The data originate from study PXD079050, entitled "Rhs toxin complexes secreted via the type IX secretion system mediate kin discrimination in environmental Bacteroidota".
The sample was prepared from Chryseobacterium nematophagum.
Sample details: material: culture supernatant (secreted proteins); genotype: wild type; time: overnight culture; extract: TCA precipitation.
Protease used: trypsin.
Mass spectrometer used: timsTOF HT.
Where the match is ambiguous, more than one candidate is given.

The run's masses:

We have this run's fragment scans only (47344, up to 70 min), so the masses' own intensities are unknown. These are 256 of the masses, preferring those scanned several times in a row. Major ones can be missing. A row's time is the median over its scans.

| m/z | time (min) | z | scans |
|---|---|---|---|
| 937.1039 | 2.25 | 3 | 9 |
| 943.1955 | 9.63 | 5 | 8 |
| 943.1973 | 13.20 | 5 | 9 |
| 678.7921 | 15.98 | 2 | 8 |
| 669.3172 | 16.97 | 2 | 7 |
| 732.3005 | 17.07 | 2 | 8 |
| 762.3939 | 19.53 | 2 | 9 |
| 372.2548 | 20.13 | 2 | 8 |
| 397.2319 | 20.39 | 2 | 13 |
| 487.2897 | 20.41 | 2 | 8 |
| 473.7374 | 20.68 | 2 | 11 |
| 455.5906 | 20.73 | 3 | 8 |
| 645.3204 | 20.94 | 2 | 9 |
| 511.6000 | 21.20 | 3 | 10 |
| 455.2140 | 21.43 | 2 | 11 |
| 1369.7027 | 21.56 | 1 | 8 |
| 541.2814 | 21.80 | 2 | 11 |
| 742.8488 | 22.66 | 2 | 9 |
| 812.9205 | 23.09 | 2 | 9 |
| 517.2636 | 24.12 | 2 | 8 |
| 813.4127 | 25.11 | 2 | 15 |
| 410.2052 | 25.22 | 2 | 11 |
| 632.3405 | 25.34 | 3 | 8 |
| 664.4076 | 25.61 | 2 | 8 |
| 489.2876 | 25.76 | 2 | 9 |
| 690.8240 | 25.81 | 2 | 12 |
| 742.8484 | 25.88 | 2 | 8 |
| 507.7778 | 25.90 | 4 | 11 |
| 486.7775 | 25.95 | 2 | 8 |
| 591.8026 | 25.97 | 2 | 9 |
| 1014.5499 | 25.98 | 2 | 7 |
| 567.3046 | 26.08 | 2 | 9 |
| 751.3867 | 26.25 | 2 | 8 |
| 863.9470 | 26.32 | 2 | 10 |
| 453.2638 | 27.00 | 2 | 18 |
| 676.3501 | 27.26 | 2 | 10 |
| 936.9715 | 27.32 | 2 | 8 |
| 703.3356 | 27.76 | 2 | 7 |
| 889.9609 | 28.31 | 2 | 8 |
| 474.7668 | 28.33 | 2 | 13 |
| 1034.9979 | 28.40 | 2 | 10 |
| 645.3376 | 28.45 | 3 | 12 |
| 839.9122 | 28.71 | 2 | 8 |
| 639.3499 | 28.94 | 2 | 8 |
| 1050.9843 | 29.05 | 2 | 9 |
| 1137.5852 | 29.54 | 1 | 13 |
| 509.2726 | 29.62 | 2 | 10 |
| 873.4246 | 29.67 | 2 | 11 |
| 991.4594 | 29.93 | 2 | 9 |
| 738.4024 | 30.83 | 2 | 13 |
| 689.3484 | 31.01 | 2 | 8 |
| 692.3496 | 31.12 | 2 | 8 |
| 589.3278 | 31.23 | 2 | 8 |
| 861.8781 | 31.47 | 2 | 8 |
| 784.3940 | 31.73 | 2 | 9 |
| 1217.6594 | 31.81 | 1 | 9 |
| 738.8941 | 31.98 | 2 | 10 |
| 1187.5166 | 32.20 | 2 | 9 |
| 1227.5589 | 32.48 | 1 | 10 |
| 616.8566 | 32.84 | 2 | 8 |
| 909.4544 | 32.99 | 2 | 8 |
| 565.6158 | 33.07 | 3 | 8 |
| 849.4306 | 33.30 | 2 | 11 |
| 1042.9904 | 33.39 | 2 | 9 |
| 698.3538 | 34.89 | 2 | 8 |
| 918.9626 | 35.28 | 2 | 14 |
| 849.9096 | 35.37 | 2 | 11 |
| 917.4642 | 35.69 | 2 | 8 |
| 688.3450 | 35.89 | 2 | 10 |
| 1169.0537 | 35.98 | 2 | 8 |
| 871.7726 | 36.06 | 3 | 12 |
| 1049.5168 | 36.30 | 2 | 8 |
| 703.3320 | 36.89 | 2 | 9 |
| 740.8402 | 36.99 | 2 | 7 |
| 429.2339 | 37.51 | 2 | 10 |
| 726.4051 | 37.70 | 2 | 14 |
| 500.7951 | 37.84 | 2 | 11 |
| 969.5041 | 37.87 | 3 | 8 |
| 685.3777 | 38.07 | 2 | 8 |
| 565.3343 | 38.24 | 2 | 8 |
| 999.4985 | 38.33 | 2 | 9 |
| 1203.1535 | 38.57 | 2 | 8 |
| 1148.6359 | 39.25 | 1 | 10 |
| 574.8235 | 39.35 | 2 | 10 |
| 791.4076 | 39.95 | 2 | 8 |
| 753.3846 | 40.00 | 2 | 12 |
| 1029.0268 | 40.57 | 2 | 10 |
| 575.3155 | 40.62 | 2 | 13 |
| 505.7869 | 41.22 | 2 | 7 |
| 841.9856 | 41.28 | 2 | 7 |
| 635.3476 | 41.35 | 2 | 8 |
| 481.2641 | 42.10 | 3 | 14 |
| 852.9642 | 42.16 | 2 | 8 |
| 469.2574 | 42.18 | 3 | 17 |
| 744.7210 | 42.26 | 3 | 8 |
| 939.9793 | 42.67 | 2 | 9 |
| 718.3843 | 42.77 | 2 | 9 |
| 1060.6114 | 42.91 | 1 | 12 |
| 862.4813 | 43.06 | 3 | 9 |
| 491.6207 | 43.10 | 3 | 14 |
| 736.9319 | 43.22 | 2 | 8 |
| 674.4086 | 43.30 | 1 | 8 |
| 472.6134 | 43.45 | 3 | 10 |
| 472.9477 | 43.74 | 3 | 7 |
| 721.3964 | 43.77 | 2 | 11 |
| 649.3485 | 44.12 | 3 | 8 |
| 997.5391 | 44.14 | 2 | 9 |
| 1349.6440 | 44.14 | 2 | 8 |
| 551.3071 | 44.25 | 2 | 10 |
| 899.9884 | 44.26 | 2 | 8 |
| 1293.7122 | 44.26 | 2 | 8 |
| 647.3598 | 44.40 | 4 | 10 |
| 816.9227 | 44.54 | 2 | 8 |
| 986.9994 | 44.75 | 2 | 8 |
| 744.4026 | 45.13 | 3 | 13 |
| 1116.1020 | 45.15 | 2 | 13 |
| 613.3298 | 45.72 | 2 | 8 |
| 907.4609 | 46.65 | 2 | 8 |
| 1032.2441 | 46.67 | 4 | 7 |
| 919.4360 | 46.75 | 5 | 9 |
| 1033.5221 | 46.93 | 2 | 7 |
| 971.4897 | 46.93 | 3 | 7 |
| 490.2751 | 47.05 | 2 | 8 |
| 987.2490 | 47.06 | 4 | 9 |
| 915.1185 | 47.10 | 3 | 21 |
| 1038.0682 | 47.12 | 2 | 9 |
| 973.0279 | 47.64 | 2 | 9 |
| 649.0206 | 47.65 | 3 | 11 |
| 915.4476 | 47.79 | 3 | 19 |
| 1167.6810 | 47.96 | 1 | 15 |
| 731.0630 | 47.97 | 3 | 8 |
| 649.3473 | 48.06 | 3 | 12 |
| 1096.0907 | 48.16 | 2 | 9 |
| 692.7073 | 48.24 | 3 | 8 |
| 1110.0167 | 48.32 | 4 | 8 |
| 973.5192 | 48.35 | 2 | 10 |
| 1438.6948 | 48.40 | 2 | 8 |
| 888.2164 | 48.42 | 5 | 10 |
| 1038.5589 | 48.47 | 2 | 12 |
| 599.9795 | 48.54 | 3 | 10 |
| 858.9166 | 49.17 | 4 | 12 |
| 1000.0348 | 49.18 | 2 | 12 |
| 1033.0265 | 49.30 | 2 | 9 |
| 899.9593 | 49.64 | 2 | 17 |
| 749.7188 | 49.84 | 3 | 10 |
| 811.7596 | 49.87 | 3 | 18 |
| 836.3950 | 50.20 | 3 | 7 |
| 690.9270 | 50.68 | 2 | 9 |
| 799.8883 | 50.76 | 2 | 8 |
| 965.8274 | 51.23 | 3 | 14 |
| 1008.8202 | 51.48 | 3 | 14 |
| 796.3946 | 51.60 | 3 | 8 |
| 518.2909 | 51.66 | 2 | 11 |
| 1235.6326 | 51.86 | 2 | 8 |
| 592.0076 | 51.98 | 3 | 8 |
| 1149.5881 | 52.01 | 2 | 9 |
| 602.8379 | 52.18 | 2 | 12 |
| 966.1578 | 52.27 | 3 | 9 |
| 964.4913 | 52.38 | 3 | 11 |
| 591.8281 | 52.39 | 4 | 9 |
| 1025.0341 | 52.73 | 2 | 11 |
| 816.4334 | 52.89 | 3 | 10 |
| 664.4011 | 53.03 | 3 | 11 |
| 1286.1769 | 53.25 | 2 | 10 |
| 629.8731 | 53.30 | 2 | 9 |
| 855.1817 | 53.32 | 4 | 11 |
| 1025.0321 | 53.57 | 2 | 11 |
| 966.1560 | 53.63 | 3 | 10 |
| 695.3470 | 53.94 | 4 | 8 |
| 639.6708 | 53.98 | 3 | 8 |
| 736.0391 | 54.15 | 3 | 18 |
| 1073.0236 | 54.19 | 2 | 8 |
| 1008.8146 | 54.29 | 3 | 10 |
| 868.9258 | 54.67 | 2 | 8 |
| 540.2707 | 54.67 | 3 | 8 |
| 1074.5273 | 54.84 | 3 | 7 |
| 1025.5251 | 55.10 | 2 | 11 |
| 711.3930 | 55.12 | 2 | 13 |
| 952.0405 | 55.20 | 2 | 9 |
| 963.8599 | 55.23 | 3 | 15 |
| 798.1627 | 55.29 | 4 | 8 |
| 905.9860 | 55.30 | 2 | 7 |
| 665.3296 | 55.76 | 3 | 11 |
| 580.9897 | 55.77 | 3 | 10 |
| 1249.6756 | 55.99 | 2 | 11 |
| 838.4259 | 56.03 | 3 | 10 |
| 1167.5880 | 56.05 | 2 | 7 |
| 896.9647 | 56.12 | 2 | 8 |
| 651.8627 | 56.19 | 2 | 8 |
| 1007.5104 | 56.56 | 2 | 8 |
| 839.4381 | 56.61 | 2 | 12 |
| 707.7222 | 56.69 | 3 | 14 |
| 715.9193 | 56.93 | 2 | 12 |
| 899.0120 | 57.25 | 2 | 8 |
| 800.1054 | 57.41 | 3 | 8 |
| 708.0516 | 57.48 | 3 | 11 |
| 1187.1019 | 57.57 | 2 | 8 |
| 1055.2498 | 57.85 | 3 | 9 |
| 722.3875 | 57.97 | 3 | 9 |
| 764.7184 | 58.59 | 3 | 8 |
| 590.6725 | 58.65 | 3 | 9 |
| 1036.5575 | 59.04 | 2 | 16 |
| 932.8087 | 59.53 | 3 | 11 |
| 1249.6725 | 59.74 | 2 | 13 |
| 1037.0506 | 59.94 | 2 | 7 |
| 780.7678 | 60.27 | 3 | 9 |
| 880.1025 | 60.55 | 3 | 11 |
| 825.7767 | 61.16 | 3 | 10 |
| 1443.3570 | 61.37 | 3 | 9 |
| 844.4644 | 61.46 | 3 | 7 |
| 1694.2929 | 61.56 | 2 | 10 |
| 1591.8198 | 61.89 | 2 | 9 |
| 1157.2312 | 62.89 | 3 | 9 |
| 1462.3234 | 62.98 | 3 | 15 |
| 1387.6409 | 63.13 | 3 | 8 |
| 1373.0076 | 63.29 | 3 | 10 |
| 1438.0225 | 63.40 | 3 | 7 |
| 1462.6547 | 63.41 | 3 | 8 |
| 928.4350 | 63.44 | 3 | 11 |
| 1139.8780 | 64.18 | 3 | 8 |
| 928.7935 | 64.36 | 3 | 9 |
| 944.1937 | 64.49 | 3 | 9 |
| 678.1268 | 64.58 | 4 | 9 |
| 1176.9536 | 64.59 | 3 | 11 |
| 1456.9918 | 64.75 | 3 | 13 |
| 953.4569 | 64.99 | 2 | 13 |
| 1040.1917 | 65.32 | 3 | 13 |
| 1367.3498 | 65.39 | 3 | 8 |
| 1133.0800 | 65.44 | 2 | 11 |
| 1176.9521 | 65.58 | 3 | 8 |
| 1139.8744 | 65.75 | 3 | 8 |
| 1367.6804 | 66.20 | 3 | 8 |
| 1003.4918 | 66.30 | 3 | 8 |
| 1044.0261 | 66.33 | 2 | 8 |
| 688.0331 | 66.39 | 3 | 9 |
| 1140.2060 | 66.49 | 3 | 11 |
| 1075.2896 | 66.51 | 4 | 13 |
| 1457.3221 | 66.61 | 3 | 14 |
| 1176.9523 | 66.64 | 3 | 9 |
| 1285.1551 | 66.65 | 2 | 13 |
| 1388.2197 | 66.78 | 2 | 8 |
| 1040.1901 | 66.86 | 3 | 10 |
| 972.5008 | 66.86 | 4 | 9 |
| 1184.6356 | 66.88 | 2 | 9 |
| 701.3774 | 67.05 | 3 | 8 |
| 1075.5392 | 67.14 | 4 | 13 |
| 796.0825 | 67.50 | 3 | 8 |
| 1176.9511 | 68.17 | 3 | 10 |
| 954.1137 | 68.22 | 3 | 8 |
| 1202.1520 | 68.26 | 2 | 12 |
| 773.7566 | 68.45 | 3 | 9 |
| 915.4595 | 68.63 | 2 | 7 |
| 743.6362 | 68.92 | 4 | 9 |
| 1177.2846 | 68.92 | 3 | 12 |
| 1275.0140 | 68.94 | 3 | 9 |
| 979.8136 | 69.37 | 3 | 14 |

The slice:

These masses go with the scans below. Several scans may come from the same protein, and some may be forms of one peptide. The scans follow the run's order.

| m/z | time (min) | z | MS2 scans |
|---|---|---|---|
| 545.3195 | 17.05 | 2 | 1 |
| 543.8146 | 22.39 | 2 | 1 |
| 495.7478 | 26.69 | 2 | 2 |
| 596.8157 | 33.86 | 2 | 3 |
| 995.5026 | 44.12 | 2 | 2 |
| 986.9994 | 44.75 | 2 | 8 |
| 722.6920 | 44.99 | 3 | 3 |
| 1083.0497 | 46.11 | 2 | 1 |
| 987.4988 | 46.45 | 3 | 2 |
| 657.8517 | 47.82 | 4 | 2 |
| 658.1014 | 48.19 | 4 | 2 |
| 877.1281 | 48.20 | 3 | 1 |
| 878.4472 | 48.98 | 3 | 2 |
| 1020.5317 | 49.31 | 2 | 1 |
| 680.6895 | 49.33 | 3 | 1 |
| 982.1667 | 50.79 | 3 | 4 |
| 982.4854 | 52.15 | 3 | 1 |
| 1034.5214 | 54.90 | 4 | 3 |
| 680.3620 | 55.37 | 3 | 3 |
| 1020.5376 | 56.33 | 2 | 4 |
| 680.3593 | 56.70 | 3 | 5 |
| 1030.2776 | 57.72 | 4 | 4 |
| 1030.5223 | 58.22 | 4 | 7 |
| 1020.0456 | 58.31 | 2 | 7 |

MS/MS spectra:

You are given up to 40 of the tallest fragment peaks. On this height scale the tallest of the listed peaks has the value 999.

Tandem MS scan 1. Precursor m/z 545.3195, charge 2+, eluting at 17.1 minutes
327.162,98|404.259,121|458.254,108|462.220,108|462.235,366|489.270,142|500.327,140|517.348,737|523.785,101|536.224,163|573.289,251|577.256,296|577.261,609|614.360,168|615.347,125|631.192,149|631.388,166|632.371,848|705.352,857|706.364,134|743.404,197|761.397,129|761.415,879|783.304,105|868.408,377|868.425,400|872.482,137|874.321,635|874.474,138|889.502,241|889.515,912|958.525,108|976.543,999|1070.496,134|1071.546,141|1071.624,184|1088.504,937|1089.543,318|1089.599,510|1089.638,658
Fragment ions:
404.259 y3 +KTR
517.348 y4 +L
632.371 y5 +N[Deamidated]
761.415 y6 +E
889.515 y7 +K
976.543 y8 +S
458.254 b4
573.289 b5 +N[Deamidated]
500.327 y4-NH3
614.360 y5-H2O
615.347 y5-NH3
743.404 y6-H2O
872.482 y7-NH3
958.525 y8-H2O
Sequence: ISKEN[Deamidated]LKTR
Probability correct: 99%
Also possible: n/a
Protein: T9SS C-terminal target domain-containing protein (D1632_16740, A0A3M7L8S5)

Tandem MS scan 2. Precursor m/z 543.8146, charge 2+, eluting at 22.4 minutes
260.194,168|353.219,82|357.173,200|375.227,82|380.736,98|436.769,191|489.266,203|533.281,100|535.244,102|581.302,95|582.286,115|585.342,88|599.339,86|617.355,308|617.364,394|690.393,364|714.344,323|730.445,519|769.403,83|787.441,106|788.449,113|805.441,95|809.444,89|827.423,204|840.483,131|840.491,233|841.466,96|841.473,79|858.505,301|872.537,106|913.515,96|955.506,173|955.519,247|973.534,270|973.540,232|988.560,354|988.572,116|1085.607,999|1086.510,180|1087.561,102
Fragment ions:
260.194 y2 +LK
375.227 y3 +D
489.266 y4 +N
617.364 y5 +K
730.445 y6 +I
858.505 y7 +Q
973.534 y8 +D
357.173 b3 +LDQ
827.423 b7
840.491 y7-H2O
841.473 y7-NH3
955.519 y8-H2O
Sequence: LDQIKNDLK
Probability correct: 99%
Also possible: n/a
Protein: T9SS C-terminal target domain-containing protein (D1632_16740, A0A3M7L8S5)

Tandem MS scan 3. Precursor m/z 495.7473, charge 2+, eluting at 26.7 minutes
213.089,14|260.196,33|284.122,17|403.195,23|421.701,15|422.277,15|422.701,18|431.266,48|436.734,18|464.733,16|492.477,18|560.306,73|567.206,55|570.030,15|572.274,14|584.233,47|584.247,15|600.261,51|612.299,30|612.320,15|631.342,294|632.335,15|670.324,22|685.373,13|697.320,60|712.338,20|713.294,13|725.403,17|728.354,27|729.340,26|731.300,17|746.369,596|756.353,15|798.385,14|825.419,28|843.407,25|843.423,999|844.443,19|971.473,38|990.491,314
Fragment ions:
260.196 y2 +IK
431.266 y4 +GN
560.306 y5 +E
631.342 y6 +A
746.369 y7 +D
843.423 y8 +P
731.300 b7
728.354 y7-H2O
729.340 y7-NH3
825.419 y8-H2O
713.294 b7-H2O
990.491 precursor
213.089 int. PD
284.122 int. PDA
584.233 int. PDAEGN
Sequence: FPDAEGNIK
Probability correct: 99%
Also possible: n/a
Protein: T9SS C-terminal target domain-containing protein (D1632_16740, A0A3M7L8S5)

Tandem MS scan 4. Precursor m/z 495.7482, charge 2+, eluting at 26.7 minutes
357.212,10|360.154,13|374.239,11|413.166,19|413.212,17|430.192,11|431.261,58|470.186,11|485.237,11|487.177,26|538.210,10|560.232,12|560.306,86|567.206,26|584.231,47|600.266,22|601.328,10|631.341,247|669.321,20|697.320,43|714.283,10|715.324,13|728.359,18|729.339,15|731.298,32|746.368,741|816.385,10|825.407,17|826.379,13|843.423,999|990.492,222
Same precursor as scan 3 and at about the same time. Shared peaks include scan 3's b7, y4, y5, y6, y7 and y8.
Fragment ions:
374.239 y3 +NIK
431.261 y4 +G
560.306 y5 +E
631.341 y6 +A
746.368 y7 +D
843.423 y8 +P
360.154 b3 +FPD
560.232 b5 +AE
731.298 b7 +GN
357.212 y3-NH3
728.359 y7-H2O
729.339 y7-NH3
825.407 y8-H2O
413.212 y8-H2O(2+)
714.283 b7-NH3
826.379 b8-H2O
990.492 precursor
413.166 int. PDAE
470.186 int. PDAEG
584.231 int. PDAEGN
Sequence: FPDAEGNIK
Probability correct: 99%
Also possible: n/a
Protein: T9SS C-terminal target domain-containing protein (D1632_16740, A0A3M7L8S5)

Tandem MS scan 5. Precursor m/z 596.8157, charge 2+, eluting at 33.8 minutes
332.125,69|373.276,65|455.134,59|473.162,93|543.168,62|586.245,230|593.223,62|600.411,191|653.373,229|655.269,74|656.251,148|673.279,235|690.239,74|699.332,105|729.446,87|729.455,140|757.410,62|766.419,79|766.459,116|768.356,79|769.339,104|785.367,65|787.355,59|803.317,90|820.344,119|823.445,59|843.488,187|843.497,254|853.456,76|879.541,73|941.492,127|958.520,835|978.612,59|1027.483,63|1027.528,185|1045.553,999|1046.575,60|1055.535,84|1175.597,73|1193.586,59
Fragment ions:
373.276 y3 +IIK
600.411 y5 +NL
729.455 y6 +E
843.497 y7 +N
958.520 y8 +D
1045.553 y9 +S
593.223 b5
820.344 b7 +NL
941.492 y8-NH3
1027.528 y9-H2O
332.125 b3-H2O
690.239 b6-NH3
803.317 b7-NH3
473.162 int. DNEN
Sequence: FSDNENLIIK
Probability correct: 99%
Also possible: n/a
Protein: T9SS C-terminal target domain-containing protein (D1632_16740, A0A3M7L8S5)

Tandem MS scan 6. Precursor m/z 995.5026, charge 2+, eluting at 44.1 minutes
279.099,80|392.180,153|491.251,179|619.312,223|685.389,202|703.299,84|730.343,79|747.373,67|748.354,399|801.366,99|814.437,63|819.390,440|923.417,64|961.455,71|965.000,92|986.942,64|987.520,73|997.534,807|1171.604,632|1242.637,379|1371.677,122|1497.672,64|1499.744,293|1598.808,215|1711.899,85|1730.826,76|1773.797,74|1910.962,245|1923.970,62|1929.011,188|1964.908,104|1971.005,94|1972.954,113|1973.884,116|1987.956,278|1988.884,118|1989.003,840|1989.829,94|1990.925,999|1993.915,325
Fragment ions:
685.389 y6
814.437 y7 +E
961.455 y8 +M[Oxidation]
1171.604 y10 +PI
1242.637 y11 +A
1371.677 y12 +E
1499.744 y13 +Q
1598.808 y14 +V
1711.899 y15 +I
279.099 b2 +N[Deamidated]Y
392.180 b3 +I
491.251 b4 +V
619.312 b5 +Q
748.354 b6 +E
819.390 b7 +A
730.343 b6-H2O
Sequence: N[Deamidated]YIVQEAPIM[Oxidation]EPELQAK
Probability correct: 98%
Also possible: n/a
Protein: T9SS C-terminal target domain-containing protein (D1632_16740, A0A3M7L8S5)

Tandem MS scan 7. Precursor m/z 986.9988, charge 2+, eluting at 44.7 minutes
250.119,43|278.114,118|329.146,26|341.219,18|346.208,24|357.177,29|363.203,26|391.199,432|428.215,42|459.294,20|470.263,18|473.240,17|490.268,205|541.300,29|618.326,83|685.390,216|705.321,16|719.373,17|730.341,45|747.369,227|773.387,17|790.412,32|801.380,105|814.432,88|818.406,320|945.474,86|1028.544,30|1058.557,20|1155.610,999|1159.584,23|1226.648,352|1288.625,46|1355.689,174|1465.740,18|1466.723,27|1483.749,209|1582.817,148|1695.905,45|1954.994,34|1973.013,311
Fragment ions:
346.208 y3 +QAK
459.294 y4 +L
685.390 y6 +PE
814.432 y7 +E
945.474 y8 +M
473.240 y8(2+)
1058.557 y9 +I
1155.610 y10 +P
1226.648 y11 +A
1355.689 y12 +E
1483.749 y13 +Q
1582.817 y14 +V
1695.905 y15 +I
278.114 b2 +NY
391.199 b3 +I
490.268 b4 +V
618.326 b5 +Q
747.369 b6 +E
818.406 b7 +A
1028.544 b9 +PI
1159.584 b10 +M
1288.625 b11 +E
1465.740 y13-H2O
1466.723 y13-NH3
730.341 b6-NH3
801.380 b7-NH3
250.119 a2
363.203 a3
719.373 a6
790.412 a7
1973.013 precursor
329.146 int. QEA
341.219 int. IVQ
357.177 int. VQE
428.215 int. VQEA
470.263 int. IVQE
Sequence: NYIVQEAPIMEPELQAK
Probability correct: 99%
Also possible: n/a
Protein: T9SS C-terminal target domain-containing protein (D1632_16740, A0A3M7L8S5)

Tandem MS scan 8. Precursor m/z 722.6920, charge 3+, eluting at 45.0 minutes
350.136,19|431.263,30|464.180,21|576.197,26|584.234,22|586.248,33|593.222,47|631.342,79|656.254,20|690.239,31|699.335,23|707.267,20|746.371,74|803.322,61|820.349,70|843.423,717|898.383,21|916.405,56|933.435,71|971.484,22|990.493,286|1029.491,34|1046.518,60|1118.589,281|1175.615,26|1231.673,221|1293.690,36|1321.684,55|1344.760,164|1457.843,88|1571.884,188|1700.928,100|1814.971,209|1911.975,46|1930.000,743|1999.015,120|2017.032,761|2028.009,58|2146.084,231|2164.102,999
Fragment ions:
431.263 y4
631.342 y6 +AE
746.371 y7 +D
843.423 y8 +P
990.493 y9 +F
1118.589 y10 +K
1231.673 y11 +I
1344.760 y12 +I
1457.843 y13 +L
350.136 b3 +FSD
464.180 b4 +N
593.222 b5 +E
576.197 b5-NH3
690.239 b6-H2O
803.322 b7-H2O
916.405 b8-H2O
1029.491 b9-H2O
584.234 int. PDAEGN
Sequence: FSDNEN[Deamidated]LIIKFPDAEGNIK selected as M+1
Probability correct: 85%
Also possible: n/a
Protein: T9SS C-terminal target domain-containing protein (D1632_16740, A0A3M7L8S5)

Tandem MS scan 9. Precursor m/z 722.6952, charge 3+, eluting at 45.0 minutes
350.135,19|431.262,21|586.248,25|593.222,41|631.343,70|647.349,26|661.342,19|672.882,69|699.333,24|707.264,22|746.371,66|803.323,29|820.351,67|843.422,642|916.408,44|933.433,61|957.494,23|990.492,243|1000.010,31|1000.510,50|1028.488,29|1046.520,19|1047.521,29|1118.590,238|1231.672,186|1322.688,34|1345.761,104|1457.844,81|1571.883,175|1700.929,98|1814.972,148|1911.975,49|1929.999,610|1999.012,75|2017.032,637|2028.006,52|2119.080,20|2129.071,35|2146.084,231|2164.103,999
Fragment ions:
431.262 y4
631.343 y6 +AE
746.371 y7 +D
843.422 y8 +P
990.492 y9 +F
1118.590 y10 +K
1231.672 y11 +I
672.882 y12(2+) +I
1457.844 y13 +L
350.135 b3 +FSD
593.222 b5 +NE
1000.510 y18-H2O(2+)
803.323 b7-H2O
916.408 b8-H2O
Sequence: FSDNEN[Deamidated]LIIKFPDAEGNIK selected as M+1
Probability correct: 65%
Also possible: FSDN[Deamidated]ENLIIKFPDAEGNIK selected as M+1, 25%
Protein: T9SS C-terminal target domain-containing protein (D1632_16740, A0A3M7L8S5)

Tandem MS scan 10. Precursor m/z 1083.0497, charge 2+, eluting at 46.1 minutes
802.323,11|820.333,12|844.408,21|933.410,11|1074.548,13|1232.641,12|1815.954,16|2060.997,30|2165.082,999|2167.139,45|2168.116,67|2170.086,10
Fragment ions:
844.408 y8
1232.641 y11 +IKF
1815.954 y16
820.333 b7
802.323 b7-H2O
1074.548 precursor-NH3(2+)
2165.082 precursor
Sequence: FSDNENLIIKFPDAEGN[Deamidated]IK
Probability correct: 40%
Also possible: n/a
Protein: T9SS C-terminal target domain-containing protein (D1632_16740, A0A3M7L8S5), if the peptide is right

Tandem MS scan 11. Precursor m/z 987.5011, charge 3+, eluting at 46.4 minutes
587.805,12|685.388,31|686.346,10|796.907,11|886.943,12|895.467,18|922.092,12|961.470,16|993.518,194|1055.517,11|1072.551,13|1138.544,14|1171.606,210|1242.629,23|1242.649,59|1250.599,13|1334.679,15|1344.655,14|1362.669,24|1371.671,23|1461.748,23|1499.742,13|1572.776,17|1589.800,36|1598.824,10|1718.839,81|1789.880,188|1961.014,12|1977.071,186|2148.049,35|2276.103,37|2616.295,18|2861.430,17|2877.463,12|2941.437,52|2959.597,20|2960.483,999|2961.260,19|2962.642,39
Against scan 6, this peptide measures about 970.49 Da heavier. The peaks in common include that scan's y6, y8, y10, y11, y12, y13 and y14. Moved by the same mass: that scan's b3 to 1362.669 (b12 here), b4 to 1461.748 (b13 here), b5 to 1589.800 (b14 here), b6 to 1718.839 (b15 here), b7 to 1789.880 (b16 here).
Fragment ions:
685.388 y6
961.470 y8 +M[Oxidation]E
1171.606 y10 +PI
1242.649 y11 +A
1371.671 y12 +E
686.346 y12(2+)
1499.742 y13 +Q
1598.824 y14 +V
1362.669 b12
1461.748 b13 +V
1589.800 b14 +Q
1718.839 b15 +E
1789.880 b16 +A
2276.103 b20
1138.544 b20(2+)
1344.655 b12-H2O
1572.776 b14-NH3
886.943 b16-NH3(2+)
1334.679 a12
2960.483 precursor
Sequence: FPDAEGNIKNYIVQEAPIM[Oxidation]EPELQAK
Probability correct: 90%
Also possible: n/a
Protein: T9SS C-terminal target domain-containing protein (D1632_16740, A0A3M7L8S5)

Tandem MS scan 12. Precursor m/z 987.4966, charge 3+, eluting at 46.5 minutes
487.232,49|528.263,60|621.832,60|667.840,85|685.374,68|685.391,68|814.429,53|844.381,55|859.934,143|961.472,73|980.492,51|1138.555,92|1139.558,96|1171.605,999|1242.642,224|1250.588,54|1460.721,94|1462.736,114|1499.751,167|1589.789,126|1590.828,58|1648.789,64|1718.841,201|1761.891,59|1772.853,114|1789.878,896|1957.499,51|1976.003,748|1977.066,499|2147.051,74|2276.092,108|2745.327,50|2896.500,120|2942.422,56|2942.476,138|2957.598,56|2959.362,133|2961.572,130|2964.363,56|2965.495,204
The same precursor as scan 11 and at about the same time. Recurring here: scan 11's b16, b20, b20(2+), y6, y8, y10, y11 and y13.
Fragment ions:
685.391 y6
814.429 y7 +E
961.472 y8 +M[Oxidation]
1171.605 y10 +PI
1242.642 y11 +A
621.832 y11(2+)
1499.751 y13 +QE
844.381 b8
1589.789 b14
1718.841 b15 +E
859.934 b15(2+)
1789.878 b16 +A
2147.051 b19 +PIM[Oxidation]
2276.092 b20 +E
1138.555 b20(2+)
1772.853 b16-NH3
1761.891 a16
Sequence: FPDAEGNIKNYIVQEAPIM[Oxidation]EPELQAK
Probability correct: 90%
Also possible: n/a
Protein: T9SS C-terminal target domain-containing protein (D1632_16740, A0A3M7L8S5)

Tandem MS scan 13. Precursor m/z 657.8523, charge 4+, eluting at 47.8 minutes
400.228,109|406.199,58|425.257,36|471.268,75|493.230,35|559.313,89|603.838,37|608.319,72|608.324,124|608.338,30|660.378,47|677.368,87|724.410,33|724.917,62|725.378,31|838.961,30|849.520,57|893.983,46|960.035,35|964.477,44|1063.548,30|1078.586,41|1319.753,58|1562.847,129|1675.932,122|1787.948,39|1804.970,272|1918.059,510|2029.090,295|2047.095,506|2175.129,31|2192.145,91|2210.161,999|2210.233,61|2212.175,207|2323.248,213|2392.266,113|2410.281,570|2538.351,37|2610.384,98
Fragment ions:
400.228 y3 +PQR
471.268 y4 +A
608.324 y5 +H
849.520 y7 +LK
425.257 y7(2+)
1078.586 y9 +ND
603.838 y10(2+) +K
1319.753 y11 +I
660.378 y11(2+)
724.410 y12(2+) +Q
1562.847 y13 +D
1675.932 y14 +L
559.313 y14(3+)
1804.970 y15 +E
1918.059 y16 +L
2047.095 y17 +E
2210.161 y18 +Y
2323.248 y19 +L
2410.281 y20 +S
1787.948 y15-NH3
893.983 y15-H2O(2+)
2029.090 y17-H2O
2192.145 y18-H2O
2392.266 y20-H2O
406.199 int. LYE
493.230 int. SLYE
Sequence: AFSLYELELDQIKNDLKHAPQR
Probability correct: 99%
Also possible: n/a
Protein: T9SS C-terminal target domain-containing protein (D1632_16740, A0A3M7L8S5)

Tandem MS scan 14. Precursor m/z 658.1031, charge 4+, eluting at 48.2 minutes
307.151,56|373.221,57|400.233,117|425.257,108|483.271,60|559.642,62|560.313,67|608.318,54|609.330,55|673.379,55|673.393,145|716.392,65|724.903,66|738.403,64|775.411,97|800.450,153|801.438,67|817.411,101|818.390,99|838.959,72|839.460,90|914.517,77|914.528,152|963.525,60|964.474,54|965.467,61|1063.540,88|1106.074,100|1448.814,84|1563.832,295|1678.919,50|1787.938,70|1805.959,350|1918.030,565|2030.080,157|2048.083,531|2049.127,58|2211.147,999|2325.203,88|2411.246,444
Compared with scan 13, this peptide measures about 1.00 Da heavier. Recurring here: scan 13's y3, y5 and y7(2+). Shifted by that mass, divided by the ion's charge: that scan's y12(2+) to 724.903, y13 to 1563.832, y14(3+) to 559.642, y15 to 1805.959, y17 to 2048.083.
Fragment ions:
400.233 y3 +PQR
608.318 y5 +HA
425.257 y7(2+) +LK
1448.814 y12
724.903 y12(2+)
1563.832 y13 +D
838.959 y14(2+) +L
559.642 y14(3+)
1805.959 y15 +E
2048.083 y17 +EL
2211.147 y18 +Y
1106.074 y18(2+)
775.411 y19(3+) +L
2411.246 y20 +S
716.392 y12-NH3(2+)
1787.938 y15-H2O
2030.080 y17-H2O
839.460 y14(2+)+i
Sequence: AFSLYELELDQ[Deamidated]IKNDLKHAPQR
Probability correct: 60%
Also possible: AFSLYELELDQIKN[Deamidated]DLKHAPQR, 35%
The doubt is over which residue is modified.
Protein: T9SS C-terminal target domain-containing protein (D1632_16740, A0A3M7L8S5)

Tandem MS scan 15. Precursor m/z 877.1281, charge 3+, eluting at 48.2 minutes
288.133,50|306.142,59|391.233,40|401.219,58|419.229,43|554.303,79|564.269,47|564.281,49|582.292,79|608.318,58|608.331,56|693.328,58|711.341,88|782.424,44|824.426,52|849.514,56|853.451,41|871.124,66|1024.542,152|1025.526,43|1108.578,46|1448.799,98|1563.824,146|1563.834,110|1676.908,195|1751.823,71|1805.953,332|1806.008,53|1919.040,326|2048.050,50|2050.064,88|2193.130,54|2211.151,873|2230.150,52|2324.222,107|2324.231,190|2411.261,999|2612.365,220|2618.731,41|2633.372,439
Compared with scan 13, the neutral mass is about 0.98 Da heavier. Shared peaks include that scan's y5 and y7. Shifted by that mass: scan 13's y13 to 1563.824, y14 to 1676.908, y15 to 1805.953, y16 to 1919.040, y17 to 2048.050.
Fragment ions:
608.331 y5
849.514 y7 +LK
1448.799 y12
1563.824 y13 +D
782.424 y13(2+)
1676.908 y14 +L
1805.953 y15 +E
1919.040 y16 +L
2048.050 y17 +E
1024.542 y17(2+)
2211.151 y18 +Y
2324.222 y19 +L
2411.261 y20 +S
853.451 y21(3+) +F
306.142 b3 +AFS
419.229 b4 +L
582.292 b5 +Y
711.341 b6 +E
824.426 b7 +L
2230.150 b19
2193.130 y18-H2O
288.133 b3-H2O
401.219 b4-H2O
564.281 b5-H2O
693.328 b6-H2O
391.233 a4
871.124 precursor-H2O(3+)
Sequence: AFSLYELELDQ[Deamidated]IKNDLKHAPQR
Probability correct: 60%
Also possible: AFSLYELELDQIKN[Deamidated]DLKHAPQR, 35%
The doubt is over which residue is modified.
Protein: T9SS C-terminal target domain-containing protein (D1632_16740, A0A3M7L8S5)

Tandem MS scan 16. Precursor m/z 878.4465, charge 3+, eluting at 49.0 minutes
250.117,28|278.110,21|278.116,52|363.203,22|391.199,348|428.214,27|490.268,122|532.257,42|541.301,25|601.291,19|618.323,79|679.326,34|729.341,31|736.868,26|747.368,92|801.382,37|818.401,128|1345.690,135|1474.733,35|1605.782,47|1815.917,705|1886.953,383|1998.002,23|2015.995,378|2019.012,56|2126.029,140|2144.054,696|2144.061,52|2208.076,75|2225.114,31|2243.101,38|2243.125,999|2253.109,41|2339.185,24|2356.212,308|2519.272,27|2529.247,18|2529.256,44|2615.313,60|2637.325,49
Relative to scan 7, this peptide measures about 660.33 Da heavier. Shared peaks include that scan's b2, b3, b4, b5, b6 and b7. Shifted by that mass: that scan's y8 to 1605.782 (y13 here), y10 to 1815.917 (y15 here), y11 to 1886.953 (y16 here), y12 to 2015.995 (y17 here), y13 to 2144.054 (y18 here).
Fragment ions:
532.257 y4
679.326 y5 +F
1345.690 y11
1474.733 y12 +E
1605.782 y13 +M
1815.917 y15 +PI
1886.953 y16 +A
2015.995 y17 +E
2144.054 y18 +Q
2243.125 y19 +V
2356.212 y20 +I
2519.272 y21 +Y
278.116 b2 +NY
391.199 b3 +I
490.268 b4 +V
618.323 b5 +Q
747.368 b6 +E
818.401 b7 +A
1998.002 y17-H2O
2126.029 y18-H2O
2225.114 y19-H2O
2339.185 y20-NH3
801.382 b7-NH3
250.117 a2
363.203 a3
428.214 int. VQEA
Sequence: NYIVQEAPIMEPELQAKFPEMR
Probability correct: 99%
Also possible: n/a
Protein: T9SS C-terminal target domain-containing protein (D1632_16740, A0A3M7L8S5)

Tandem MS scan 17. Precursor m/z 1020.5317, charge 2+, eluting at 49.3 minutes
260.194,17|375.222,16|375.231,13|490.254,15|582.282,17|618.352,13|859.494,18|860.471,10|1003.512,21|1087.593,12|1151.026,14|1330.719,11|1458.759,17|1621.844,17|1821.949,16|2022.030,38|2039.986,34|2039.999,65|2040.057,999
Compared with scan 13, the neutral mass is about 588.33 Da lighter. Shifted by that mass: that scan's y9 to 490.254 (y4 here), y14 to 1087.593 (y9 here), y17 to 1458.759 (y12 here), y18 to 1621.844 (y13 here), y20 to 1821.949 (y15 here).
Fragment ions:
260.194 y2 +LK
375.222 y3 +D
490.254 y4 +N[Deamidated]
618.352 y5 +K
859.494 y7 +QI
1087.593 y9 +LD
1458.759 y12 +ELE
1621.844 y13 +Y
1821.949 y15 +SL
582.282 b5
2040.057 precursor
Sequence: AFSLYELELDQIKN[Deamidated]DLK
Probability correct: 90%
Also possible: n/a
Protein: T9SS C-terminal target domain-containing protein (D1632_16740, A0A3M7L8S5)

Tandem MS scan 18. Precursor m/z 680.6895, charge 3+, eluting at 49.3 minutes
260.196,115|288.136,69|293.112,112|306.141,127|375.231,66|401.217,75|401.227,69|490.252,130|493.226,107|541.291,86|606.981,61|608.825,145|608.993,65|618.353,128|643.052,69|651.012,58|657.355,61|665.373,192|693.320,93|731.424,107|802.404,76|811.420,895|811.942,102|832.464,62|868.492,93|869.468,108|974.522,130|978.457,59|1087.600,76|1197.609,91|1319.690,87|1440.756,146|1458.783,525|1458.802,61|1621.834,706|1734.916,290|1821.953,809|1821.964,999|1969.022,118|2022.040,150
The same neutral mass as scan 17, in a different charge state and at about the same time. The peaks in common include scan 17's y2, y4, y5, y9, y12, y13 and y15.
Fragment ions:
260.196 y2 +LK
490.252 y4 +N[Deamidated]D
618.353 y5 +K
731.424 y6 +I
974.522 y8 +DQ
1087.600 y9 +L
608.825 y10(2+) +E
665.373 y11(2+) +L
1458.783 y12 +E
1621.834 y13 +Y
811.420 y13(2+)
1734.916 y14 +L
1821.953 y15 +S
1969.022 y16 +F
306.141 b3 +AFS
1440.756 y12-H2O
288.136 b3-H2O
401.217 b4-H2O
693.320 b6-H2O
293.112 int. YE
493.226 int. SLYE
Sequence: AFSLYELELDQIKN[Deamidated]DLK
Probability correct: 98%
Also possible: n/a
Protein: T9SS C-terminal target domain-containing protein (D1632_16740, A0A3M7L8S5)

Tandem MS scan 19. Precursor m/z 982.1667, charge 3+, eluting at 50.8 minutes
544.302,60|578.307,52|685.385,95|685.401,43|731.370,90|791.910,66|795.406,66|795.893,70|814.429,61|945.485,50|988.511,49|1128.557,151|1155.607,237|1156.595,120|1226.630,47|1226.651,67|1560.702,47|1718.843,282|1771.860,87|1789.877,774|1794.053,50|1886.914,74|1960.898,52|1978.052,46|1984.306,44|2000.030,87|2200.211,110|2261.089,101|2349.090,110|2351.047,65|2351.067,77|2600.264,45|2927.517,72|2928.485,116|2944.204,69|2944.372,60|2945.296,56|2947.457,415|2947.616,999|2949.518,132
Relative to scan 12, this peptide measures about 15.99 Da lighter. Recurring here: scan 12's b15, b16, y6 and y7. Moved by the same mass: that scan's y8 to 945.485, y10 to 1155.607, y11 to 1226.651.
Fragment ions:
685.385 y6
814.429 y7 +E
945.485 y8 +M
1155.607 y10 +PI
578.307 y10(2+)
1226.651 y11 +A
791.910 y14(2+) +VQE
731.370 b13(2+)
795.406 b14(2+) +Q
1718.843 b15 +E
1789.877 b16 +A
1886.914 b17 +P
2000.030 b18 +I
1771.860 b16-H2O
Sequence: FPDAEGNIKNYIVQEAPIMEPELQAK
Probability correct: 90%
Also possible: n/a
Protein: T9SS C-terminal target domain-containing protein (D1632_16740, A0A3M7L8S5)

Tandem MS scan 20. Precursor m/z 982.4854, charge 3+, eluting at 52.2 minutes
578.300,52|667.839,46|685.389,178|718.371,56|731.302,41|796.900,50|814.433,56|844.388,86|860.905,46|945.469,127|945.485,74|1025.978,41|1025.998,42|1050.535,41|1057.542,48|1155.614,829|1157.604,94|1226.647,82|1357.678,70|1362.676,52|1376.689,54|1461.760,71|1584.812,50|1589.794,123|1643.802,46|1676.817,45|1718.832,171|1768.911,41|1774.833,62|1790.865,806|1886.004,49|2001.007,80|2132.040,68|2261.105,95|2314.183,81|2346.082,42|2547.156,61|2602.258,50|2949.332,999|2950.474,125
Fragment ions:
685.389 y6
814.433 y7 +E
945.469 y8 +M
1155.614 y10 +PI
578.300 y10(2+)
1226.647 y11 +A
731.302 b7
844.388 b8 +I
1362.676 b12
1461.760 b13 +V
1589.794 b14 +Q
1718.832 b15 +E
Sequence: FPDAEGNIKNYIVQEAPIMEPELQAK selected as M+1
Probability correct: 75%
Also possible: FPDAEGNIKNYIVQ[Deamidated]EAPIMEPELQAK, 10%
Deamidation and a 13C precursor both add about 1 Da.
Protein: T9SS C-terminal target domain-containing protein (D1632_16740, A0A3M7L8S5)

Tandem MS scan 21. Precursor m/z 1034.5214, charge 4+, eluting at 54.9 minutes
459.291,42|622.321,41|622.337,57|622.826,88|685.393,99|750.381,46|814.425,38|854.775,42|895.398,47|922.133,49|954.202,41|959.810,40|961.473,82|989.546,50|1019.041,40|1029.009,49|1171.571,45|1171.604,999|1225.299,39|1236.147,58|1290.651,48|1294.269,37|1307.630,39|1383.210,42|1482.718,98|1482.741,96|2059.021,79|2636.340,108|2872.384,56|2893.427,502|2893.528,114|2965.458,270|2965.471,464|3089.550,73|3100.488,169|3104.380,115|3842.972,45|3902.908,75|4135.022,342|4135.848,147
Fragment ions:
459.291 y4
685.393 y6 +PE
814.425 y7 +E
961.473 y8 +M[Oxidation]
1171.604 y10 +PI
750.381 y13(2+) +QEA
3089.550 y27
2636.340 b23
922.133 b24(3+) +Q
2893.427 b25 +E
1482.741 b26(2+) +A
1482.718 y13-NH3
Sequence: FSDNENLIIKFPDAEGNIKN[Deamidated]YIVQEAPIM[Oxidation]EPELQAK
Probability correct: 25%
Also possible: FSDNENLIIKFPDAEGN[Deamidated]IKNYIVQEAPIM[Oxidation]EPELQAK, 25%; FSDNEN[Deamidated]LIIKFPDAEGNIKNYIVQEAPIM[Oxidation]EPELQAK, 15%; FSDN[Deamidated]ENLIIKFPDAEGNIKNYIVQEAPIM[Oxidation]EPELQAK, 15%
The doubt is over which residue is modified.
Protein: T9SS C-terminal target domain-containing protein (D1632_16740, A0A3M7L8S5), if the peptide is right

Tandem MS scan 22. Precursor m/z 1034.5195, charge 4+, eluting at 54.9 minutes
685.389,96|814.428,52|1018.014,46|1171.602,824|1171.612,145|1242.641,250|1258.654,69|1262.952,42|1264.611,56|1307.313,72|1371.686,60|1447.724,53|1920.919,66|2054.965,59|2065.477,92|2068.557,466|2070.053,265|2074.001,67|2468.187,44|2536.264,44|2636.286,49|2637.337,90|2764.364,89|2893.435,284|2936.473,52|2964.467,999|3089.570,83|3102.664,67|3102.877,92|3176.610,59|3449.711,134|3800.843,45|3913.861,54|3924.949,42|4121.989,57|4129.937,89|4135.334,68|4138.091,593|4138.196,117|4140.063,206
Fragment ions:
685.389 y6
814.428 y7 +E
1171.602 y10 +PIM[Oxidation]
1242.641 y11 +A
1371.686 y12 +E
3089.570 y27
2536.264 b22
2764.364 b24 +VQ[Deamidated]
2893.435 b25 +E
2964.467 b26 +A
3924.949 b35-CH4SO
2936.473 a26
Sequence: FSDNENLIIKFPDAEGNIKNYIVQ[Deamidated]EAPIM[Oxidation]EPELQAK
Probability correct: 20%
Also possible: FSDNENLIIKFPDAEGNIKN[Deamidated]YIVQEAPIM[Oxidation]EPELQAK, 10%; FSDNEN[Deamidated]LIIKFPDAEGNIKNYIVQEAPIM[Oxidation]EPELQAK, 10%; FSDNENLIIKFPDAEGN[Deamidated]IKNYIVQEAPIM[Oxidation]EPELQAK, 5%
The doubt is over which residue is modified.
Protein: T9SS C-terminal target domain-containing protein (D1632_16740, A0A3M7L8S5), if the peptide is right

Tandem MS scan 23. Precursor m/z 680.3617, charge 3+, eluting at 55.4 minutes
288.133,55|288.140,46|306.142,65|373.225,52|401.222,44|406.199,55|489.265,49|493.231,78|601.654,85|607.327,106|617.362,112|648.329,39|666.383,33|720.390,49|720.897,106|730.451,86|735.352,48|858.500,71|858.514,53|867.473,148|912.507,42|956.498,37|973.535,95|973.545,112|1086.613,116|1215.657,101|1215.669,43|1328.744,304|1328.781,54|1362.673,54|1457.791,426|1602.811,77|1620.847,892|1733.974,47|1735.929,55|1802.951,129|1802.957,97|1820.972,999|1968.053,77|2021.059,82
Relative to scan 18, the neutral mass is about 0.98 Da lighter. The peaks in common include scan 18's b3. Shifted by that mass: scan 18's y4 to 489.265, y5 to 617.362, y6 to 730.451, y8 to 973.535, y9 to 1086.613.
Fragment ions:
489.265 y4
617.362 y5 +K
730.451 y6 +I
858.500 y7 +Q
973.535 y8 +D
1086.613 y9 +L
1215.657 y10 +E
1328.744 y11 +L
1457.791 y12 +E
1620.847 y13 +Y
867.473 y14(2+) +L
1820.972 y15 +S
1968.053 y16 +F
306.142 b3 +AFS
956.498 y8-NH3
720.390 y12-H2O(2+)
720.897 y12-NH3(2+)
1602.811 y13-H2O
1802.951 y15-H2O
288.133 b3-H2O
401.222 b4-H2O
406.199 int. LYE
493.231 int. SLYE
Sequence: AFSLYELELDQIKNDLK
Probability correct: 99%
Also possible: n/a
Protein: T9SS C-terminal target domain-containing protein (D1632_16740, A0A3M7L8S5)

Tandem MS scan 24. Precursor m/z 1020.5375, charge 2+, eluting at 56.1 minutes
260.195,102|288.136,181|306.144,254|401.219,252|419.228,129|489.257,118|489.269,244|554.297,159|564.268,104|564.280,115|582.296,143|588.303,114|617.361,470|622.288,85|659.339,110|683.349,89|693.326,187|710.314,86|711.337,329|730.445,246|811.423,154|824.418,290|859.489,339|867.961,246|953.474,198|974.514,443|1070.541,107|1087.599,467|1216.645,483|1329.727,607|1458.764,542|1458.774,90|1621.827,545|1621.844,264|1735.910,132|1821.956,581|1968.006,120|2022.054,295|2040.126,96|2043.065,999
Same precursor as scan 17, but 7 min later. A modification may sit on another residue here, which would move the fragments between the two sites. Shared peaks include that scan's y2, y7, y9, y12, y13 and y15.
Fragment ions:
260.195 y2 +LK
489.269 y4 +ND
617.361 y5 +K
730.445 y6 +I
859.489 y7 +Q[Deamidated]
974.514 y8 +D
1087.599 y9 +L
1216.645 y10 +E
1329.727 y11 +L
1458.764 y12 +E
1621.827 y13 +Y
811.423 y13(2+)
867.961 y14(2+) +L
1821.956 y15 +S
306.144 b3 +AFS
419.228 b4 +L
582.296 b5 +Y
711.337 b6 +E
824.418 b7 +L
953.474 b8 +E
288.136 b3-H2O
401.219 b4-H2O
564.280 b5-H2O
693.326 b6-H2O
554.297 a5
Sequence: AFSLYELELDQ[Deamidated]IKNDLK
Probability correct: 99%
Also possible: n/a
Protein: T9SS C-terminal target domain-containing protein (D1632_16740, A0A3M7L8S5)

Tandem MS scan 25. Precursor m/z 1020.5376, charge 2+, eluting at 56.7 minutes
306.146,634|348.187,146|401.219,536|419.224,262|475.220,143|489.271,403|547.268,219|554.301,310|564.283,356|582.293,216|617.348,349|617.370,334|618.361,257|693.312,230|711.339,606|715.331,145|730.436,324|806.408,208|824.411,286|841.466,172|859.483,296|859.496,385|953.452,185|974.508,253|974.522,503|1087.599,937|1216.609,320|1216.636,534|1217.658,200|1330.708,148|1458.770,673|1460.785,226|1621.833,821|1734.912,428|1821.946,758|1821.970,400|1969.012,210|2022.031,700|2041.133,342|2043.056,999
The same precursor as scan 24. Recurring here: scan 24's y6, y7, y8, y9, y10, y12, y13 and y15.
Fragment ions:
489.271 y4
617.370 y5 +K
730.436 y6 +I
859.483 y7 +Q[Deamidated]
974.522 y8 +D
1087.599 y9 +L
1216.636 y10 +E
1458.770 y12 +EL
1621.833 y13 +Y
1734.912 y14 +L
1821.946 y15 +S
1969.012 y16 +F
306.146 b3 +AFS
419.224 b4 +L
582.293 b5 +Y
711.339 b6 +E
824.411 b7 +L
953.452 b8 +E
841.466 y7-H2O
401.219 b4-H2O
564.283 b5-H2O
693.312 b6-H2O
806.408 b7-H2O
554.301 a5
Sequence: AFSLYELELDQ[Deamidated]IKNDLK
Probability correct: 98%
Also possible: n/a
Protein: T9SS C-terminal target domain-containing protein (D1632_16740, A0A3M7L8S5)

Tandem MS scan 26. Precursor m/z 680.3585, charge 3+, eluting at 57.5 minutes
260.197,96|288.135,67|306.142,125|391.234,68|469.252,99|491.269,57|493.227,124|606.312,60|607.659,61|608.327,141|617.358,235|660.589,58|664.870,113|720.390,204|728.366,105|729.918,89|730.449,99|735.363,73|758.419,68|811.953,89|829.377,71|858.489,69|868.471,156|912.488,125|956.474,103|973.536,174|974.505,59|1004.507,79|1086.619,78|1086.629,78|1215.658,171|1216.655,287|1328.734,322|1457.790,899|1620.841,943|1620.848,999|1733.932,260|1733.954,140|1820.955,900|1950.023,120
The same precursor as scan 23, but 2 min later. Shared peaks include scan 23's y7, y8, y9, y10, y11, y12, y13 and y15.
Fragment ions:
260.197 y2 +LK
617.358 y5 +KND
730.449 y6 +I
858.489 y7 +Q
973.536 y8 +D
1086.619 y9 +L
1215.658 y10 +E
608.327 y10(2+)
1328.734 y11 +L
664.870 y11(2+)
1457.790 y12 +E
1620.848 y13 +Y
1733.932 y14 +L
1820.955 y15 +S
607.659 y15(3+)
306.142 b3 +AFS
720.390 y12-H2O(2+)
1950.023 y16-H2O
288.135 b3-H2O
493.227 int. SLYE
Sequence: AFSLYELELDQIKNDLK
Probability correct: 99%
Also possible: n/a
Protein: T9SS C-terminal target domain-containing protein (D1632_16740, A0A3M7L8S5)

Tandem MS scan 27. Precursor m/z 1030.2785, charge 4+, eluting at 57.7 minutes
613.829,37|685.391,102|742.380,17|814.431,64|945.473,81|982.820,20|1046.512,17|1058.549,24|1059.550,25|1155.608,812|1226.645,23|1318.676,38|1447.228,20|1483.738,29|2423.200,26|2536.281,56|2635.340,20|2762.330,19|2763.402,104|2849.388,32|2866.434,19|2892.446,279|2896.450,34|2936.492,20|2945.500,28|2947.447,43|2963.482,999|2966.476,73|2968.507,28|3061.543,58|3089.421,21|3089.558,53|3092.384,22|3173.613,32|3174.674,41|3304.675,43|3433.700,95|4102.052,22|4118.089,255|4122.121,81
Compared with scan 19, the neutral mass is about 1173.61 Da heavier. Recurring here: that scan's y6, y7, y8, y10 and y11. Shifted by that mass: that scan's b15 to 2892.446 (b25 here), b16 to 2963.482 (b26 here), b18 to 3173.613 (b28 here).
Fragment ions:
685.391 y6
814.431 y7 +E
945.473 y8 +M
1058.549 y9 +I
1155.608 y10 +P
1226.645 y11 +A
613.829 y11(2+)
1483.738 y13 +QE
742.380 y13(2+)
1046.512 b9
2423.200 b21
2536.281 b22 +I
2635.340 b23 +V
2763.402 b24 +Q
2892.446 b25 +E
2963.482 b26 +A
3173.613 b28 +PI
3304.675 b29 +M
3433.700 b30 +E
2945.500 b26-H2O
4118.089 precursor
1059.550 y9+i
Sequence: FSDNENLIIKFPDAEGNIKNYIVQEAPIMEPELQAK
Probability correct: 90%
Also possible: n/a
Protein: T9SS C-terminal target domain-containing protein (D1632_16740, A0A3M7L8S5)

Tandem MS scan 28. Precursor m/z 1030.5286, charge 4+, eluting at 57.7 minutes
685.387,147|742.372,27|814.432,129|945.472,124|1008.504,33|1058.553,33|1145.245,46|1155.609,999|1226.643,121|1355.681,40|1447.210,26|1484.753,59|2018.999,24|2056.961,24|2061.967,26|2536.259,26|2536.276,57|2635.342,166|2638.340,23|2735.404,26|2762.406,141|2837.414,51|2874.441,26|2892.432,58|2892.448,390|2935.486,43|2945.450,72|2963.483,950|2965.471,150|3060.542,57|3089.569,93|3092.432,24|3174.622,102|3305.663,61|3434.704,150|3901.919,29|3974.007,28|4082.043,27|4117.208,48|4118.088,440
Fragment ions:
685.387 y6
814.432 y7 +E
945.472 y8 +M
1058.553 y9 +I
1155.609 y10 +P
1226.643 y11 +A
1355.681 y12 +E
742.372 y13(2+) +Q
2536.276 b22
2635.342 b23 +V
2892.448 b25 +QE
2963.483 b26 +A
3060.542 b27 +P
1145.245 b30(3+) +IME
2874.441 b25-H2O
2945.450 b26-H2O
2935.486 a26
4118.088 precursor
Sequence: FSDNENLIIKFPDAEGNIKNYIVQEAPIMEPELQAK selected as M+1
Probability correct: 65%
Also possible: FSDNENLIIKFPDAEGNIKNYIVQ[Deamidated]EAPIMEPELQAK, 20%
Deamidation and a 13C precursor both add about 1 Da.
Protein: T9SS C-terminal target domain-containing protein (D1632_16740, A0A3M7L8S5)

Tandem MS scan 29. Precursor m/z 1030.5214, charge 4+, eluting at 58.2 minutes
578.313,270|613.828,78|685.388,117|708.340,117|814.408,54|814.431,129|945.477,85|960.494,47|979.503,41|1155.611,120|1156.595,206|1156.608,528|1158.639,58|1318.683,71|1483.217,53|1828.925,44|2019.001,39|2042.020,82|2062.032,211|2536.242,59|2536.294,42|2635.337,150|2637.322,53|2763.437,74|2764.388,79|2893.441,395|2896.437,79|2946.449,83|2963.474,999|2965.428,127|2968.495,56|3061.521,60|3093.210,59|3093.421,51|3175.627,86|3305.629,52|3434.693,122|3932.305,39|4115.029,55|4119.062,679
Fragment ions:
685.388 y6
814.431 y7 +E
945.477 y8 +M
1155.611 y10 +PI
578.313 y10(2+)
613.828 y11(2+) +A
2536.294 b22
2635.337 b23 +V
2764.388 b24 +Q[Deamidated]
2893.441 b25 +E
3061.521 b27 +AP
3305.629 b29 +IM
3434.693 b30 +E
1156.595 b10-H2O
2946.449 b26-H2O
4119.062 precursor
Sequence: FSDNENLIIKFPDAEGNIKNYIVQ[Deamidated]EAPIMEPELQAK
Probability correct: 30%
Also possible: FSDNEN[Deamidated]LIIKFPDAEGNIKNYIVQEAPIMEPELQAK, 10%; FSDNENLIIKFPDAEGNIKN[Deamidated]YIVQEAPIMEPELQAK, 10%; FSDNENLIIKFPDAEGN[Deamidated]IKNYIVQEAPIMEPELQAK, 10%
The doubt is over which residue is modified.
Protein: T9SS C-terminal target domain-containing protein (D1632_16740, A0A3M7L8S5), if the peptide is right

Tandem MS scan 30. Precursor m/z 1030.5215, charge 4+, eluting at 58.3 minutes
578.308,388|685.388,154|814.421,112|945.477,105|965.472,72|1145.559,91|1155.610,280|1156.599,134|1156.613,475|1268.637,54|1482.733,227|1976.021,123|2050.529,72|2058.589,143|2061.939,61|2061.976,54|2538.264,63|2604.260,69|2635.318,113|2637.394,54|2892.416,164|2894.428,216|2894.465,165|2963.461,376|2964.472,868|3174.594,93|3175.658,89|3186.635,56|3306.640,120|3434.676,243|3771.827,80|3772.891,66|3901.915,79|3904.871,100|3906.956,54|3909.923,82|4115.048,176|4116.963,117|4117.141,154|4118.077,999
Fragment ions:
685.388 y6
945.477 y8 +ME
1155.610 y10 +PI
578.308 y10(2+)
3186.635 y28
1268.637 b22(2+)
2635.318 b23 +V
2964.472 b26 +Q[Deamidated]EA
1482.733 b26(2+)
3174.594 b28 +PI
3434.676 b30 +ME
1145.559 b30(3+)
3901.915 b34
1156.599 b10-H2O
Sequence: FSDNENLIIKFPDAEGNIKNYIVQ[Deamidated]EAPIMEPELQAK
Probability correct: 50%
Also possible: n/a
Protein: T9SS C-terminal target domain-containing protein (D1632_16740, A0A3M7L8S5), if the peptide is right

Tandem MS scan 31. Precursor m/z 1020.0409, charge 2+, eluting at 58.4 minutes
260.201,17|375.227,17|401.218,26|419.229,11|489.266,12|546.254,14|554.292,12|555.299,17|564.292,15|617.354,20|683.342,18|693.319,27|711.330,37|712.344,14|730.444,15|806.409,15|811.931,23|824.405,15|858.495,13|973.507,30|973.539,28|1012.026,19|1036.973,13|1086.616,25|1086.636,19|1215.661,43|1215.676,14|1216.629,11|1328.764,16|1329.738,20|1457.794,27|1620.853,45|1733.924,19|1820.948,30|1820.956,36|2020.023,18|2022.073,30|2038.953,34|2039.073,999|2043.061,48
Same neutral mass as scan 23, at another charge, but 3 min later. The peaks in common include scan 23's y7, y8, y9, y10, y11, y12, y13 and y15.
Fragment ions:
260.201 y2 +LK
375.227 y3 +D
489.266 y4 +N
617.354 y5 +K
730.444 y6 +I
858.495 y7 +Q
973.539 y8 +D
1086.616 y9 +L
1215.661 y10 +E
1328.764 y11 +L
1457.794 y12 +E
1620.853 y13 +Y
1733.924 y14 +L
1820.956 y15 +S
419.229 b4
711.330 b6 +YE
824.405 b7 +L
401.218 b4-H2O
564.292 b5-H2O
693.319 b6-H2O
806.409 b7-H2O
683.342 a6
2039.073 precursor
Sequence: AFSLYELELDQIKNDLK
Probability correct: 99%
Also possible: n/a
Protein: T9SS C-terminal target domain-containing protein (D1632_16740, A0A3M7L8S5)

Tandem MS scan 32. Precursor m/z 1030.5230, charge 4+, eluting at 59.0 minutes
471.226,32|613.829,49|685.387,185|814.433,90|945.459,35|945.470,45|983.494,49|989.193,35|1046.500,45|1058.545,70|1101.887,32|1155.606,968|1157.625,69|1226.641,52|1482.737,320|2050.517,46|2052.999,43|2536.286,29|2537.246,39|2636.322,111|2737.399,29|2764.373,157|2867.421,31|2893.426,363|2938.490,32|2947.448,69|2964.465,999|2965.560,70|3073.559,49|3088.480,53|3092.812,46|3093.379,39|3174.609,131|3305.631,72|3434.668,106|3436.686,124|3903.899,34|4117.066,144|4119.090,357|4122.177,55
Fragment ions:
685.387 y6
814.433 y7 +E
945.470 y8 +M
1058.545 y9 +I
1155.606 y10 +P
1226.641 y11 +A
613.829 y11(2+)
3073.559 y27
1046.500 b9
2537.246 b22
2636.322 b23 +V
2764.373 b24 +Q
2893.426 b25 +E
2964.465 b26 +A
1482.737 b26(2+)
3174.609 b28 +PI
3305.631 b29 +M
3434.668 b30 +E
2947.448 b26-NH3
471.226 int. PIME
Sequence: FSDNENLIIKFPDAEGNIKN[Deamidated]YIVQEAPIMEPELQAK
Probability correct: 35%
Also possible: FSDNENLIIKFPDAEGN[Deamidated]IKNYIVQEAPIMEPELQAK, 30%; FSDNENLIIKFPDAEGNIKNYIVQ[Deamidated]EAPIMEPELQAK, 5%; FSDNEN[Deamidated]LIIKFPDAEGNIKNYIVQEAPIMEPELQAK, 5%
The doubt is over which residue is modified.
Protein: T9SS C-terminal target domain-containing protein (D1632_16740, A0A3M7L8S5), if the peptide is right

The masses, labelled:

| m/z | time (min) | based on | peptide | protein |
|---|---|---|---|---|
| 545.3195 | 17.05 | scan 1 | ISKEN[Deamidated]LKTR | T9SS C-terminal target domain-containing protein (A0A3M7L8S5) |
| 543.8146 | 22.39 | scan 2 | LDQIKNDLK | T9SS C-terminal target domain-containing protein (A0A3M7L8S5) |
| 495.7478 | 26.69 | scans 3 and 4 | FPDAEGNIK | T9SS C-terminal target domain-containing protein (A0A3M7L8S5) |
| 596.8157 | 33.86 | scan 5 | FSDNENLIIK | T9SS C-terminal target domain-containing protein (A0A3M7L8S5) |
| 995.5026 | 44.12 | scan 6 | N[Deamidated]YIVQEAPIM[Oxidation]EPELQAK | T9SS C-terminal target domain-containing protein (A0A3M7L8S5) |
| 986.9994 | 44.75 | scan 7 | NYIVQEAPIMEPELQAK | T9SS C-terminal target domain-containing protein (A0A3M7L8S5) |
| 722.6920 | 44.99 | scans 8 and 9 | FSDNEN[Deamidated]LIIKFPDAEGNIK selected as M+1 | T9SS C-terminal target domain-containing protein (A0A3M7L8S5) |
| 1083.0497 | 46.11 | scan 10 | FSDNENLIIKFPDAEGN[Deamidated]IK (only a guess) | T9SS C-terminal target domain-containing protein (A0A3M7L8S5), if the peptide is right |
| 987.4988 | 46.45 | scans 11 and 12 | FPDAEGNIKNYIVQEAPIM[Oxidation]EPELQAK | T9SS C-terminal target domain-containing protein (A0A3M7L8S5) |
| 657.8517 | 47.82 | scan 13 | AFSLYELELDQIKNDLKHAPQR | T9SS C-terminal target domain-containing protein (A0A3M7L8S5) |
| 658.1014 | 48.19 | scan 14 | AFSLYELELDQ[Deamidated]IKNDLKHAPQR (site uncertain) | T9SS C-terminal target domain-containing protein (A0A3M7L8S5) |
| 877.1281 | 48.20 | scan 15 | AFSLYELELDQ[Deamidated]IKNDLKHAPQR (site uncertain) | T9SS C-terminal target domain-containing protein (A0A3M7L8S5) |
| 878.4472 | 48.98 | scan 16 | NYIVQEAPIMEPELQAKFPEMR | T9SS C-terminal target domain-containing protein (A0A3M7L8S5) |
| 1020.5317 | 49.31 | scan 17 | AFSLYELELDQIKN[Deamidated]DLK | T9SS C-terminal target domain-containing protein (A0A3M7L8S5) |
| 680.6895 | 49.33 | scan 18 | AFSLYELELDQIKN[Deamidated]DLK | T9SS C-terminal target domain-containing protein (A0A3M7L8S5) |
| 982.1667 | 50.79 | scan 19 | FPDAEGNIKNYIVQEAPIMEPELQAK | T9SS C-terminal target domain-containing protein (A0A3M7L8S5) |
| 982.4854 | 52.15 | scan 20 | FPDAEGNIKNYIVQEAPIMEPELQAK selected as M+1 (uncertain) | T9SS C-terminal target domain-containing protein (A0A3M7L8S5) |
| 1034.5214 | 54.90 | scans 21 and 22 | FSDNENLIIKFPDAEGNIKN[Deamidated]YIVQEAPIM[Oxidation]EPELQAK (only a guess) | T9SS C-terminal target domain-containing protein (A0A3M7L8S5), if the peptide is right |
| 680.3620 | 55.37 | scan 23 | AFSLYELELDQIKNDLK | T9SS C-terminal target domain-containing protein (A0A3M7L8S5) |
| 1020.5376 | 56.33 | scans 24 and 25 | AFSLYELELDQ[Deamidated]IKNDLK | T9SS C-terminal target domain-containing protein (A0A3M7L8S5) |
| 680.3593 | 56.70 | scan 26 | AFSLYELELDQIKNDLK | T9SS C-terminal target domain-containing protein (A0A3M7L8S5) |
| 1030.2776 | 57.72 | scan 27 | FSDNENLIIKFPDAEGNIKNYIVQEAPIMEPELQAK | T9SS C-terminal target domain-containing protein (A0A3M7L8S5) |
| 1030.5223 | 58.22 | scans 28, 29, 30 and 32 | FSDNENLIIKFPDAEGNIKNYIVQEAPIMEPELQAK selected as M+1 (uncertain) | T9SS C-terminal target domain-containing protein (A0A3M7L8S5) |
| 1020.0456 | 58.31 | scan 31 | AFSLYELELDQIKNDLK | T9SS C-terminal target domain-containing protein (A0A3M7L8S5) |

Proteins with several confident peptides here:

- Scans 1, 2, 3, 4, 5, 6, 7, 8, 9, 11, 12, 13, 14, 15, 16, 17, 18, 19, 20, 23, 24, 25, 26, 27, 28 and 31: 11 peptides of T9SS C-terminal target domain-containing protein (D1632_16740, A0A3M7L8S5). These scans cover residues 32-40 and 46-108 of its 732 residues. Scans 10, 21, 22, 29, 30 and 32 may belong here too.